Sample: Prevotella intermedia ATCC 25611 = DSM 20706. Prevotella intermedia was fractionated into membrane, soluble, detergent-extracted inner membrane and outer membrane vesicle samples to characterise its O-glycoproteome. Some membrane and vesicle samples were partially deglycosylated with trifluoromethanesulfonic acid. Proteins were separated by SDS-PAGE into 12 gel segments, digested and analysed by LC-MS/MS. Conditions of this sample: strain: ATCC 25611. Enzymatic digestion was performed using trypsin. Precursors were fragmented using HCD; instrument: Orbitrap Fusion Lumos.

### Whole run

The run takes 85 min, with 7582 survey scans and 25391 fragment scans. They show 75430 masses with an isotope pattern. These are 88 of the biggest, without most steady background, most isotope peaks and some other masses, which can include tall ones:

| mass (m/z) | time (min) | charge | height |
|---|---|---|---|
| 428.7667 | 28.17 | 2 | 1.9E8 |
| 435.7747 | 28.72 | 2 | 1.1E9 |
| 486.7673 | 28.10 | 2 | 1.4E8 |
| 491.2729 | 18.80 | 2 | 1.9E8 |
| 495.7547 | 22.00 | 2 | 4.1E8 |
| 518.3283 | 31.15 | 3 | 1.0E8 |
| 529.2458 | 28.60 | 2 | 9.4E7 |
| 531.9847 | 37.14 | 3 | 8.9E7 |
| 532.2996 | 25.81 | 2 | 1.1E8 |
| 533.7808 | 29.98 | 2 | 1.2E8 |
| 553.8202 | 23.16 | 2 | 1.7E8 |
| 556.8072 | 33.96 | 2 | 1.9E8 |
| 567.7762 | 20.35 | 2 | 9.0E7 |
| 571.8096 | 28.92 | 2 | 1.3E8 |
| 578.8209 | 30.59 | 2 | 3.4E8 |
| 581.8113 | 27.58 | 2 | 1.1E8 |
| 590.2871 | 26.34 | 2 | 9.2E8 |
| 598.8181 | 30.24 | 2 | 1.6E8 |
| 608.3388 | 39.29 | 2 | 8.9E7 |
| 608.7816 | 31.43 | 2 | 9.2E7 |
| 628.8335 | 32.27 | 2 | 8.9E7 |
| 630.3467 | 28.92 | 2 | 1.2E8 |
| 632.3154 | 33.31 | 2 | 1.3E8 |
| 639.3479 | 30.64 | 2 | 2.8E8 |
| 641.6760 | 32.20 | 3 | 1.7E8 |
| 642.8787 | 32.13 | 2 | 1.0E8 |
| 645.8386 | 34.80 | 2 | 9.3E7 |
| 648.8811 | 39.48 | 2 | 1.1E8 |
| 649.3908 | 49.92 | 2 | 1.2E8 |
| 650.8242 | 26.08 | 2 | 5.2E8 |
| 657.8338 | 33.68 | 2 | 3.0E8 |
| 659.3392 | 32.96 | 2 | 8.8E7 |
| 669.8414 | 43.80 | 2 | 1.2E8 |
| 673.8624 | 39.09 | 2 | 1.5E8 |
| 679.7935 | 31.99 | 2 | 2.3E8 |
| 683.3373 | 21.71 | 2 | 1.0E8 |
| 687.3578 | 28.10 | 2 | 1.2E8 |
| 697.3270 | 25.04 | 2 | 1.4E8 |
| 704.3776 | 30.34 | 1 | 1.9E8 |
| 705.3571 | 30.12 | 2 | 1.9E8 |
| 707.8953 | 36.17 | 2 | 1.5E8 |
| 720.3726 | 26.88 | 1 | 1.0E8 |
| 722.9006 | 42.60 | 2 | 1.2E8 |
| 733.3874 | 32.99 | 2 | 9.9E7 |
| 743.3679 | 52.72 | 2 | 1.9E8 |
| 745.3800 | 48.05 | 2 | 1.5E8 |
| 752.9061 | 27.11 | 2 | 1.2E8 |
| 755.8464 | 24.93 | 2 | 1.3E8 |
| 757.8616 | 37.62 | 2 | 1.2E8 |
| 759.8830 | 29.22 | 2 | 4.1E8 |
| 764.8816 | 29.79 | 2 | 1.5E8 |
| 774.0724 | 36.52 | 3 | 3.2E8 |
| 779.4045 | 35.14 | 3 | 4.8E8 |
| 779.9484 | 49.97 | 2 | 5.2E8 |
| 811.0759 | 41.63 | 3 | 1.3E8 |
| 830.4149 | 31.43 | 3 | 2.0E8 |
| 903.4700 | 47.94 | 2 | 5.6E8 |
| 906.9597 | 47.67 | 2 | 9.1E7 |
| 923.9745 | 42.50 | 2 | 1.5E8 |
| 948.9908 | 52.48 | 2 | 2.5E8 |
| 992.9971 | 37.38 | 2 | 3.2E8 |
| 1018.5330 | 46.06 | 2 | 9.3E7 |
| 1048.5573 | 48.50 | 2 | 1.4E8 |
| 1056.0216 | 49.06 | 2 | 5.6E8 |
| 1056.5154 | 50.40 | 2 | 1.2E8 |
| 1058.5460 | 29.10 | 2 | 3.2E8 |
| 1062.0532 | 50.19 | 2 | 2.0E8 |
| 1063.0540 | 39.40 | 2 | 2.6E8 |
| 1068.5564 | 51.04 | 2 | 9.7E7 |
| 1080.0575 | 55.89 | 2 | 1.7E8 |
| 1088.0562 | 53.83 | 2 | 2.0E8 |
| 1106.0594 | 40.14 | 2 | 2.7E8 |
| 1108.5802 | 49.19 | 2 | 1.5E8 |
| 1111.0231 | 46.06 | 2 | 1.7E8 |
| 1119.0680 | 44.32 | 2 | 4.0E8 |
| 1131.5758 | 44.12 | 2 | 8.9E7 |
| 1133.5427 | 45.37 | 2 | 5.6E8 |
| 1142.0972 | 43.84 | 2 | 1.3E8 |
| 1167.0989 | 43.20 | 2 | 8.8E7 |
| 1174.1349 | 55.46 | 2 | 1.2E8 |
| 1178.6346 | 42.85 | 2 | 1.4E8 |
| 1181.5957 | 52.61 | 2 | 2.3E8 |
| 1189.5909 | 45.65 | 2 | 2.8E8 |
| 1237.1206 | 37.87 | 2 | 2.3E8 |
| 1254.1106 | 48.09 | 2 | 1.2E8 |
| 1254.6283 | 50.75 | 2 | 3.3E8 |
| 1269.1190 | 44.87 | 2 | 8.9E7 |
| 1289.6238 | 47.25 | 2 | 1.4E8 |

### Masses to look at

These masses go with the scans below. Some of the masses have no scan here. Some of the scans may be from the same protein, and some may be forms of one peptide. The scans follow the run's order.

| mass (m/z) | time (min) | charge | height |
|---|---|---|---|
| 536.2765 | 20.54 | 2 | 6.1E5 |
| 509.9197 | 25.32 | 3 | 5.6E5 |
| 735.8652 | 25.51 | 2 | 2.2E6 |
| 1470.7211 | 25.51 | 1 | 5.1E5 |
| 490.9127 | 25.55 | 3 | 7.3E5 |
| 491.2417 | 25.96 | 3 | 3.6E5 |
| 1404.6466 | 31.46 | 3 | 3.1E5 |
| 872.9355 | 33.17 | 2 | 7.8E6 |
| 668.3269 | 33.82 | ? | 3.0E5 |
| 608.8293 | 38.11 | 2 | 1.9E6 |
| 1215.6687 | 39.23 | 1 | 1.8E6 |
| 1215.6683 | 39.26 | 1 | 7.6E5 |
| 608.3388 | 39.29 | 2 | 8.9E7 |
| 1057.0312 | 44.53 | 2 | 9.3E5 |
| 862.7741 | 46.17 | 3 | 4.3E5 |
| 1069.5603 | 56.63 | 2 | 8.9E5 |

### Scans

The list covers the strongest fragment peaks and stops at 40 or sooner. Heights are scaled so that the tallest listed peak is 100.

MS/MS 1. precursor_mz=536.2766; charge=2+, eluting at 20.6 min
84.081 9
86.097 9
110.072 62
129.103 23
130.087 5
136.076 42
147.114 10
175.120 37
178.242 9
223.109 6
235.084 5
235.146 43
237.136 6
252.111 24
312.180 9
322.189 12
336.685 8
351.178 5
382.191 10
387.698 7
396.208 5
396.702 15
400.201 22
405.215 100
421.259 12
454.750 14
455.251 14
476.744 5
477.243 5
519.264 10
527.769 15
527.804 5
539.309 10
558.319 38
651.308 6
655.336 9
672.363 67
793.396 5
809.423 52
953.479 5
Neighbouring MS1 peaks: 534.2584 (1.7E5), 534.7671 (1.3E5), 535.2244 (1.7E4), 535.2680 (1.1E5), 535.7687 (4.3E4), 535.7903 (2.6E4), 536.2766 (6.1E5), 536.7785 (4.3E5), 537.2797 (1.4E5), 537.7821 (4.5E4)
Matched peaks:
175.120 → y(1)
322.189 → y(2)
421.259 → y(3)
558.319 → y(4)
672.363 → y(5)
336.685 → y(5)++
809.423 → y(6)
405.215 → y(6)++
454.750 → y(7)++
400.201 → b(3)
651.308 → b(5)
655.336 → y(5)-NH3
396.702 → y(6)-NH3++
382.191 → b(3)-H2O
235.146 → a(2)
527.769 → prec-NH3++
237.136 → int. VH
252.111 → int. HN
351.178 → int. VHN
110.072 → imm(H)
136.076 → imm(Y)
455.251 → y(7)++ 13C
Candidate: YVHNHVFR
Probability correct: 99%
Protein: Uncharacterized protein (CTM62_06570, A0A2D3L754)

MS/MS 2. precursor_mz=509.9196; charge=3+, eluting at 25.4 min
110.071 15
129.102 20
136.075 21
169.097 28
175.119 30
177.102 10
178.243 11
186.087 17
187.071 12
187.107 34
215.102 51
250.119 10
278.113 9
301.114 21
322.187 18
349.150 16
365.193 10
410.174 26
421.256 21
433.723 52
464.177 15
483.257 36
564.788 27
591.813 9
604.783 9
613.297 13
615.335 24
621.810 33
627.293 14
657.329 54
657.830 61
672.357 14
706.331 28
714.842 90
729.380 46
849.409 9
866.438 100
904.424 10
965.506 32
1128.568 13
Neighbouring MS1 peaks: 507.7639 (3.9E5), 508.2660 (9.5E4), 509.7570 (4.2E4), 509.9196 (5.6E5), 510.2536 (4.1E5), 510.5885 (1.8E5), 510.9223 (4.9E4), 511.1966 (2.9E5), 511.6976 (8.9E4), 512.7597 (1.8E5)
Compared with scan 1, this peptide measures about 456.20 Da heavier. Recurring here: that scan's y(1), y(2) and y(3). Shifted by that mass, divided by the ion's charge: that scan's y(5) to 1128.568 (y(8) here), y(5)++ to 564.788 (y(8)++ here).
Matched peaks:
175.119 → y(1)
322.187 → y(2)
421.256 → y(3)
615.335 → y(4)
729.380 → y(5)
365.193 → y(5)++
866.438 → y(6)
433.723 → y(6)++
965.506 → y(7)
483.257 → y(7)++
1128.568 → y(8)
564.788 → y(8)++
621.810 → y(9)++
657.329 → y(10)++
714.842 → y(11)++
215.102 → b(2)
849.409 → y(6)-NH3
613.297 → y(9)-NH3++
706.331 → y(11)-NH3++
187.107 → a(2)
186.087 → int. AN
187.071 → int. DA
250.119 → int. NY-CO
278.113 → int. NY
301.114 → int. DAN
349.150 → int. ANY
464.177 → int. DANY
110.071 → imm(H)
136.075 → imm(Y)
657.830 → y(10)++ 13C
Candidate: VDANYVHNH(+57.02)VFR
Probability correct: 90%
Protein: Uncharacterized protein (CTM62_06570, A0A2D3L754)

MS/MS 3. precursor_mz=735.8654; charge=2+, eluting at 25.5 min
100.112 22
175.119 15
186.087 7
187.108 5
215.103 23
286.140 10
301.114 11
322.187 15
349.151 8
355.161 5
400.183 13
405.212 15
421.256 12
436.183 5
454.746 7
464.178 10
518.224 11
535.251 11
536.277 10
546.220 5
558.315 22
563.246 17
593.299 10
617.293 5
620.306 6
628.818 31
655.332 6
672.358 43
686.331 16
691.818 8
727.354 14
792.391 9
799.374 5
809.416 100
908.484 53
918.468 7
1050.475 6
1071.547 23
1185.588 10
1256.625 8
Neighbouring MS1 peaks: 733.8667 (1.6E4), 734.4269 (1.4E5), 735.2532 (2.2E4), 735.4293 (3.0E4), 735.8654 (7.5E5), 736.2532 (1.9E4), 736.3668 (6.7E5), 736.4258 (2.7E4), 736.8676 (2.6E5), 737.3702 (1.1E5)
Compared with scan 2, the neutral mass is about 57.02 Da lighter. Shared peaks include that scan's b(2), y(1), y(2) and y(3). Shifted by that mass, divided by the ion's charge: scan 2's y(4) to 558.315, y(5) to 672.358, y(6) to 809.416, y(6)++ to 405.212, y(7) to 908.484.
Matched peaks:
175.119 → y(1)
322.187 → y(2)
421.256 → y(3)
558.315 → y(4)
672.358 → y(5)
809.416 → y(6)
405.212 → y(6)++
908.484 → y(7)
454.746 → y(7)++
1071.547 → y(8)
536.277 → y(8)++
1185.588 → y(9)
593.299 → y(9)++
1256.625 → y(10)
628.818 → y(10)++
686.331 → y(11)++
215.103 → b(2)
286.140 → b(3)
400.183 → b(4)
563.246 → b(5)
799.374 → b(7)
1050.475 → b(9)
655.332 → y(5)-NH3
792.391 → y(6)-NH3
620.306 → y(10)-NH3++
546.220 → b(5)-NH3
187.108 → a(2)
535.251 → a(5)
727.354 → prec-NH3++
186.087 → int. AN
301.114 → int. DAN
349.151 → int. ANY
464.178 → int. DANY
Candidate: VDANYVHNHVFR
Probability correct: 99%
Protein: Uncharacterized protein (CTM62_06570, A0A2D3L754)

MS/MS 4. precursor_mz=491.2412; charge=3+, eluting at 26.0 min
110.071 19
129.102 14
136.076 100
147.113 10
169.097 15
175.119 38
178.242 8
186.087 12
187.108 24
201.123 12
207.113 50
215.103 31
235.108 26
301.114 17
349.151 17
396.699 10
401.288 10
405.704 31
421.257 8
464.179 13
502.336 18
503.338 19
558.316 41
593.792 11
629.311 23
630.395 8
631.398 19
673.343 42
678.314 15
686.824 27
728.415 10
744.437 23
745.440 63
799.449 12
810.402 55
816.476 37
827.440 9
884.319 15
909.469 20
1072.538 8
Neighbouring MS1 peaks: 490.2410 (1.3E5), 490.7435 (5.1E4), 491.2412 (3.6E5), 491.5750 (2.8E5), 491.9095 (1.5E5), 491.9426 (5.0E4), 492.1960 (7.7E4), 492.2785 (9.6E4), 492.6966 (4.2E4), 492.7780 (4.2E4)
Compared with scan 3, the neutral mass is about 0.99 Da heavier. The peaks in common include scan 3's b(2), y(1), y(3) and y(4). Moved by the same mass, divided by the ion's charge: that scan's y(5) to 673.343, y(6) to 810.402, y(6)++ to 405.704, y(7) to 909.469, y(8) to 1072.538.
Matched peaks:
175.119 → y(1)
421.257 → y(3)
558.316 → y(4)
673.343 → y(5)
810.402 → y(6)
405.704 → y(6)++
909.469 → y(7)
1072.538 → y(8)
593.792 → y(9)++
629.311 → y(10)++
686.824 → y(11)++
215.103 → b(2)
678.314 → y(11)-NH3++
187.108 → a(2)
186.087 → int. AN
301.114 → int. DAN
349.151 → int. ANY
464.179 → int. DANY
110.071 → imm(H)
136.076 → imm(Y)
Candidate: VDANYVHN(+0.98)HVFR
Probability correct: 99%
Protein: Uncharacterized protein (CTM62_06570, A0A2D3L754)

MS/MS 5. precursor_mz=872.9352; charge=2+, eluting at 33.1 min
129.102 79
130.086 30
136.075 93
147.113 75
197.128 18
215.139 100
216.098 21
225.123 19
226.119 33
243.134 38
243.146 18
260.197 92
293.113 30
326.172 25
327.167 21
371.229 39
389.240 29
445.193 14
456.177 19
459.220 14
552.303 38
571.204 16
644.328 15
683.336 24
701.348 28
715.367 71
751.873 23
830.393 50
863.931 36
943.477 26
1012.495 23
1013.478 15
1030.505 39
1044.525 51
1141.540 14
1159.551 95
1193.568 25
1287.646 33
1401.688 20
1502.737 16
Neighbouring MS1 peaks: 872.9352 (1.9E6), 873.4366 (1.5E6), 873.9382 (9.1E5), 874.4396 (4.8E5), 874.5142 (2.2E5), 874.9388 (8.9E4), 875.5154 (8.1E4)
Matched peaks:
147.113 → y(1)
260.197 → y(2)
389.240 → y(3)
552.303 → y(4)
715.367 → y(5)
830.393 → y(6)
943.477 → y(7)
1044.525 → y(8)
1159.551 → y(9)
1287.646 → y(10)
644.328 → y(10)++
1401.688 → y(11)
1502.737 → y(12)
751.873 → y(12)++
243.134 → b(2)
701.348 → b(6)
1030.505 → b(9)
1193.568 → b(10)
129.102 → y(1)-H2O
130.086 → y(1)-NH3
371.229 → y(3)-H2O
1141.540 → y(9)-H2O
225.123 → b(2)-H2O
326.172 → b(3)-H2O
683.336 → b(6)-H2O
1012.495 → b(9)-H2O
1013.478 → b(9)-NH3
215.139 → a(2)
863.931 → prec-H2O++
216.098 → int. TN
243.146 → int. NK
293.113 → int. YE
445.193 → int. DTID
456.177 → int. YYE
459.220 → int. TNKD
571.204 → int. DYYE
136.075 → imm(Y)
Candidate: ELTNKDTIDYYEIK
Probability correct: 99%
Protein: Trigger factor (tig, A0A2D3NDJ2)

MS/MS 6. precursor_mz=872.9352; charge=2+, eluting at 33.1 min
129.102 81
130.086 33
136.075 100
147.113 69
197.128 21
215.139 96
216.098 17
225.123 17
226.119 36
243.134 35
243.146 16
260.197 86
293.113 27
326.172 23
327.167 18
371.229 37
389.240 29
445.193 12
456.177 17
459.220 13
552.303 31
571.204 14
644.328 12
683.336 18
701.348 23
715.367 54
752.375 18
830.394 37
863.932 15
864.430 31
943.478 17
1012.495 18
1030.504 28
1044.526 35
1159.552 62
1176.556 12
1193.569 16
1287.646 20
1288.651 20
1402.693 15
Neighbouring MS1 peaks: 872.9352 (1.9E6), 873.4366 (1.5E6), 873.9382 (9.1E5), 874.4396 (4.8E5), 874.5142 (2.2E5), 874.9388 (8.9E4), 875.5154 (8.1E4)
The same precursor as scan 5 and at about the same time. The peaks in common include scan 5's y(4), y(5), y(6), y(7), y(8), y(9), y(10) and y(10)++.
Matched peaks:
147.113 → y(1)
260.197 → y(2)
389.240 → y(3)
552.303 → y(4)
715.367 → y(5)
830.394 → y(6)
943.478 → y(7)
1044.526 → y(8)
1159.552 → y(9)
1287.646 → y(10)
644.328 → y(10)++
243.134 → b(2)
701.348 → b(6)
1030.504 → b(9)
1193.569 → b(10)
129.102 → y(1)-H2O
130.086 → y(1)-NH3
371.229 → y(3)-H2O
225.123 → b(2)-H2O
326.172 → b(3)-H2O
683.336 → b(6)-H2O
1012.495 → b(9)-H2O
215.139 → a(2)
863.932 → prec-H2O++
864.430 → prec-NH3++
216.098 → int. TN
243.146 → int. NK
293.113 → int. YE
445.193 → int. DTID
456.177 → int. YYE
459.220 → int. TNKD
571.204 → int. DYYE
136.075 → imm(Y)
1288.651 → y(10) 13C
Candidate: ELTNKDTIDYYEIK
Probability correct: 99%
Protein: Trigger factor (tig, A0A2D3NDJ2)

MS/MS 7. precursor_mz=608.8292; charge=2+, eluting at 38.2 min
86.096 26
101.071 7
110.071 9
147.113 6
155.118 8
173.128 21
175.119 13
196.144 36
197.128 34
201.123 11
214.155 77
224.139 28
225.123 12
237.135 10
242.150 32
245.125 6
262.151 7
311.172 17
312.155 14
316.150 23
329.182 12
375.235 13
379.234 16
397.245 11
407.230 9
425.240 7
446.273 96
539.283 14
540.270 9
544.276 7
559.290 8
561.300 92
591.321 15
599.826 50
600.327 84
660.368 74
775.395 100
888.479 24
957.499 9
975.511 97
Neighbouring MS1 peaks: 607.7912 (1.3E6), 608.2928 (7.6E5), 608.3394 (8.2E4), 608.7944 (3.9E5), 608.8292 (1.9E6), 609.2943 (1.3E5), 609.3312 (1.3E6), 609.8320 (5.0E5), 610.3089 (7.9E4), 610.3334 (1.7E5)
Matched peaks:
175.119 → y(1)
262.151 → y(2)
375.235 → y(3)
446.273 → y(4)
561.300 → y(5)
660.368 → y(6)
775.395 → y(7)
888.479 → y(8)
975.511 → y(9)
242.150 → b(2)
329.182 → b(3)
245.125 → y(2)-NH3
544.276 → y(5)-NH3
957.499 → y(9)-H2O
224.139 → b(2)-H2O
225.123 → b(2)-NH3
311.172 → b(3)-H2O
312.155 → b(3)-NH3
425.240 → b(4)-NH3
539.283 → b(5)-H2O
540.270 → b(5)-NH3
101.071 → a(1)
214.155 → a(2)
599.826 → prec-H2O++
173.128 → int. LS-CO
201.123 → int. LS
316.150 → int. SID
86.096 → imm(L/I)
Candidate: QLSIDVN(+0.98)ALSR
Probability correct: 99%
Protein: Uncharacterized protein (CTM62_06570, A0A2D3L754)

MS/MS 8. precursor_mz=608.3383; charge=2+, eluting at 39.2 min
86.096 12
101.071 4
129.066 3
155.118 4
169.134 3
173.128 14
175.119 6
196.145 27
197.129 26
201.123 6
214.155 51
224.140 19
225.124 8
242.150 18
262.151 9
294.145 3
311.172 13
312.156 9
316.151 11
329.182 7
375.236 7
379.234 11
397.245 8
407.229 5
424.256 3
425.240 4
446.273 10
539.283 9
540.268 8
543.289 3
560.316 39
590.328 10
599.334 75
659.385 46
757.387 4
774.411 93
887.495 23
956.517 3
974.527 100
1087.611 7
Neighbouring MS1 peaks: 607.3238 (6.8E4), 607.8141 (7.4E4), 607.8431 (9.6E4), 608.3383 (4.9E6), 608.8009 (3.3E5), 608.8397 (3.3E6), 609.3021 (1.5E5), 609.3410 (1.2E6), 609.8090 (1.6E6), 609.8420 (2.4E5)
Against scan 7, this peptide measures about 0.98 Da lighter. Shared peaks include scan 7's b(2), b(3), y(1), y(2), y(3) and y(4). Moved by the same mass: that scan's y(5) to 560.316, y(6) to 659.385, y(7) to 774.411, y(8) to 887.495, y(9) to 974.527.
Matched peaks:
175.119 → y(1)
262.151 → y(2)
375.236 → y(3)
446.273 → y(4)
560.316 → y(5)
659.385 → y(6)
774.411 → y(7)
887.495 → y(8)
974.527 → y(9)
1087.611 → y(10)
242.150 → b(2)
329.182 → b(3)
543.289 → y(5)-NH3
757.387 → y(7)-NH3
956.517 → y(9)-H2O
224.140 → b(2)-H2O
225.124 → b(2)-NH3
311.172 → b(3)-H2O
312.156 → b(3)-NH3
424.256 → b(4)-H2O
425.240 → b(4)-NH3
539.283 → b(5)-H2O
540.268 → b(5)-NH3
101.071 → a(1)
214.155 → a(2)
599.334 → prec-H2O++
173.128 → int. LS-CO
201.123 → int. LS
316.151 → int. SID
86.096 → imm(L/I)
Candidate: QLSIDVNALSR
Probability correct: 99%
Protein: Uncharacterized protein (CTM62_06570, A0A2D3L754)

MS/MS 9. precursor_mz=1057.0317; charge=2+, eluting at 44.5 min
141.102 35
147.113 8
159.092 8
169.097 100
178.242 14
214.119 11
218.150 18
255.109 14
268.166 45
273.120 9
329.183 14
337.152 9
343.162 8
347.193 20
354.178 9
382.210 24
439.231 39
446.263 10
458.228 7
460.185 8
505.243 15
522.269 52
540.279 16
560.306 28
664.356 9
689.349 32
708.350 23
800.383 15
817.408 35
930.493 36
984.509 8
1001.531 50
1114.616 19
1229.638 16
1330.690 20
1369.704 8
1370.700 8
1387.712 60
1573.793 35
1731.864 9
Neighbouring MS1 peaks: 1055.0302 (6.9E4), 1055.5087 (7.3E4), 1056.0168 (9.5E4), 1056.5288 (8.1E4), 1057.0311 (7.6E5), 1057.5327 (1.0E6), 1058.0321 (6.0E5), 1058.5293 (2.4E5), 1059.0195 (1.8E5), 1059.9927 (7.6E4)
Matched peaks:
147.113 → y(1)
218.150 → y(2)
347.193 → y(3)
446.263 → y(4)
560.306 → y(5)
689.349 → y(6)
817.408 → y(7)
930.493 → y(8)
1001.531 → y(9)
1114.616 → y(10)
1229.638 → y(11)
1330.690 → y(12)
1387.712 → y(13)
1573.793 → y(14)
1731.864 → y(16)
169.097 → b(2)
268.166 → b(3)
382.210 → b(4)
439.231 → b(5)
540.279 → b(6)
329.183 → y(3)-H2O
800.383 → y(7)-NH3
984.509 → y(9)-NH3
1369.704 → y(13)-H2O
522.269 → b(6)-H2O
708.350 → b(7)-H2O
141.102 → a(2)
214.119 → int. VN
255.109 → int. NGT-H2O
273.120 → int. NGT
343.162 → int. ENV
460.185 → int. WGTD
159.092 → imm(W)
1370.700 → y(13)-H2O 13C
Candidate: (+26.02)-AAVNGTWGTDIALQENVEAK
Probability correct: 90%
Protein: Uncharacterized protein (CTM62_06570, A0A2D3L754)

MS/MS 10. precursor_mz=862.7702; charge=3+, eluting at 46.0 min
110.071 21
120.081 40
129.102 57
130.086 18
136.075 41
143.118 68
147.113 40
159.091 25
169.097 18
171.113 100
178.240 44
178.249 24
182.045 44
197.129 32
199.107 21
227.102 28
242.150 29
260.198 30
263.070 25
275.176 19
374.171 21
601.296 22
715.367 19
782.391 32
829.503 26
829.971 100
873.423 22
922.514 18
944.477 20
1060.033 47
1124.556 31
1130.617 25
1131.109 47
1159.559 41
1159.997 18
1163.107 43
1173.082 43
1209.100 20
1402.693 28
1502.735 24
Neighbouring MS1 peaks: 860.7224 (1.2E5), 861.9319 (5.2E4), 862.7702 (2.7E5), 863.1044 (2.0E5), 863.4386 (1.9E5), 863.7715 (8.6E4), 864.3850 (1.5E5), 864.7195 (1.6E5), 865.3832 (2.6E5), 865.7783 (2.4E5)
Compared with scan 5, the neutral mass is about 841.43 Da heavier. Recurring here: scan 5's y(1), y(2), y(5), y(9) and y(12).
Matched peaks:
147.113 → y(1)
260.198 → y(2)
715.367 → y(5)
1159.559 → y(9)
1502.735 → y(12)
1060.033 → y(17)++
1124.556 → y(18)++
1173.082 → y(19)++
782.391 → y(19)+++
171.113 → b(2)
242.150 → b(3)
129.102 → y(1)-H2O
130.086 → y(1)-NH3
143.118 → a(2)
169.097 → int. AP
199.107 → int. PE-CO
227.102 → int. PE
374.171 → int. PEF
601.296 → int. PEFNI
120.081 → imm(F)
136.075 → imm(Y)
Candidate: AVAPEFNIELTNKDTIDYYEIK
Probability correct: 90%
Protein: Trigger factor (tig, A0A2D3NDJ2)

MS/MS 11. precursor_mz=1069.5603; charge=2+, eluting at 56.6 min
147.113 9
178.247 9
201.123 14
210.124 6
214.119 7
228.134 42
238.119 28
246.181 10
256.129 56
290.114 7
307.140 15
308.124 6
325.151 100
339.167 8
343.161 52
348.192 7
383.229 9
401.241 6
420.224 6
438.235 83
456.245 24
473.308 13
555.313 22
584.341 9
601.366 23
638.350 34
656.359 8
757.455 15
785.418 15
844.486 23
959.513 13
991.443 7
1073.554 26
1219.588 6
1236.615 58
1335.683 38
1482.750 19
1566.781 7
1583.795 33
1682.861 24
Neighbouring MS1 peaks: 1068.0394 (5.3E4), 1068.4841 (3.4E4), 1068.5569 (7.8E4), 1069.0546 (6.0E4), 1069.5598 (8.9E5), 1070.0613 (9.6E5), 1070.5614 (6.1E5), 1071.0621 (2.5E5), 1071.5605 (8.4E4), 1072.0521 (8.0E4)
Matched peaks:
147.113 → y(1)
246.181 → y(2)
473.308 → y(4)
601.366 → y(5)
757.455 → y(7)
844.486 → y(8)
959.513 → y(9)
1073.554 → y(10)
1236.615 → y(11)
1335.683 → y(12)
1482.750 → y(13)
1583.795 → y(14)
1682.861 → y(15)
256.129 → b(2)
343.161 → b(3)
456.245 → b(4)
555.313 → b(5)
656.359 → b(6)
584.341 → y(5)-NH3
1219.588 → y(11)-NH3
1566.781 → y(14)-NH3
238.119 → b(2)-H2O
325.151 → b(3)-H2O
438.235 → b(4)-H2O
638.350 → b(6)-H2O
785.418 → b(7)-H2O
228.134 → a(2)
201.123 → int. SI
348.192 → int. VTF
401.241 → int. SIVT
Candidate: (+42.01)-NVSIVTFVYNDSGVQQVVK
Probability correct: 90%
Protein: Uncharacterized protein (CTM62_06570, A0A2D3L754)

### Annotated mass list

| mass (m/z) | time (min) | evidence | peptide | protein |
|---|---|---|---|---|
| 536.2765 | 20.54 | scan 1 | YVHNHVFR | Uncharacterized protein (A0A2D3L754) |
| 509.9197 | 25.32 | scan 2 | VDANYVHNH(+57.02)VFR | Uncharacterized protein (A0A2D3L754) |
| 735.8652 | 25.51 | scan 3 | VDANYVHNHVFR | Uncharacterized protein (A0A2D3L754) |
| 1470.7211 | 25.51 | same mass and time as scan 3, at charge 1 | VDANYVHNHVFR | Uncharacterized protein (A0A2D3L754) |
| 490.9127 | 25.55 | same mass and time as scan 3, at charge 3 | VDANYVHNHVFR | Uncharacterized protein (A0A2D3L754) |
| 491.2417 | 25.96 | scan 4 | VDANYVHN(+0.98)HVFR | Uncharacterized protein (A0A2D3L754) |
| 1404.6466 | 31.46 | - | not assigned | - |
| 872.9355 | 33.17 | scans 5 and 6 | ELTNKDTIDYYEIK | tig |
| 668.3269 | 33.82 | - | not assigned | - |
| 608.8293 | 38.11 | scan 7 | QLSIDVN(+0.98)ALSR | Uncharacterized protein (A0A2D3L754) |
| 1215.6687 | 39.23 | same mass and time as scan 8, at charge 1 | QLSIDVNALSR | Uncharacterized protein (A0A2D3L754) |
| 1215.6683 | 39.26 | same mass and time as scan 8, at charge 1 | QLSIDVNALSR | Uncharacterized protein (A0A2D3L754) |
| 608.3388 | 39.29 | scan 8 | QLSIDVNALSR | Uncharacterized protein (A0A2D3L754) |
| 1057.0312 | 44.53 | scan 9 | (+26.02)-AAVNGTWGTDIALQENVEAK | Uncharacterized protein (A0A2D3L754) |
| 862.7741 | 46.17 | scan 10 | AVAPEFNIELTNKDTIDYYEIK | tig |
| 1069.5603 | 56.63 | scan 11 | (+42.01)-NVSIVTFVYNDSGVQQVVK | Uncharacterized protein (A0A2D3L754) |

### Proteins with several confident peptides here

- Scans 1, 2, 3, 4, 7, 8, 9 and 11: 5 peptides of Uncharacterized protein (CTM62_06570, A0A2D3L754). These scans cover residues 149-159, 186-217 and 232-250 of its 255 residues.
- Scans 5, 6 and 10: 2 peptides of Trigger factor (tig, A0A2D3NDJ2). These scans cover residues 114-135 of its 480 residues.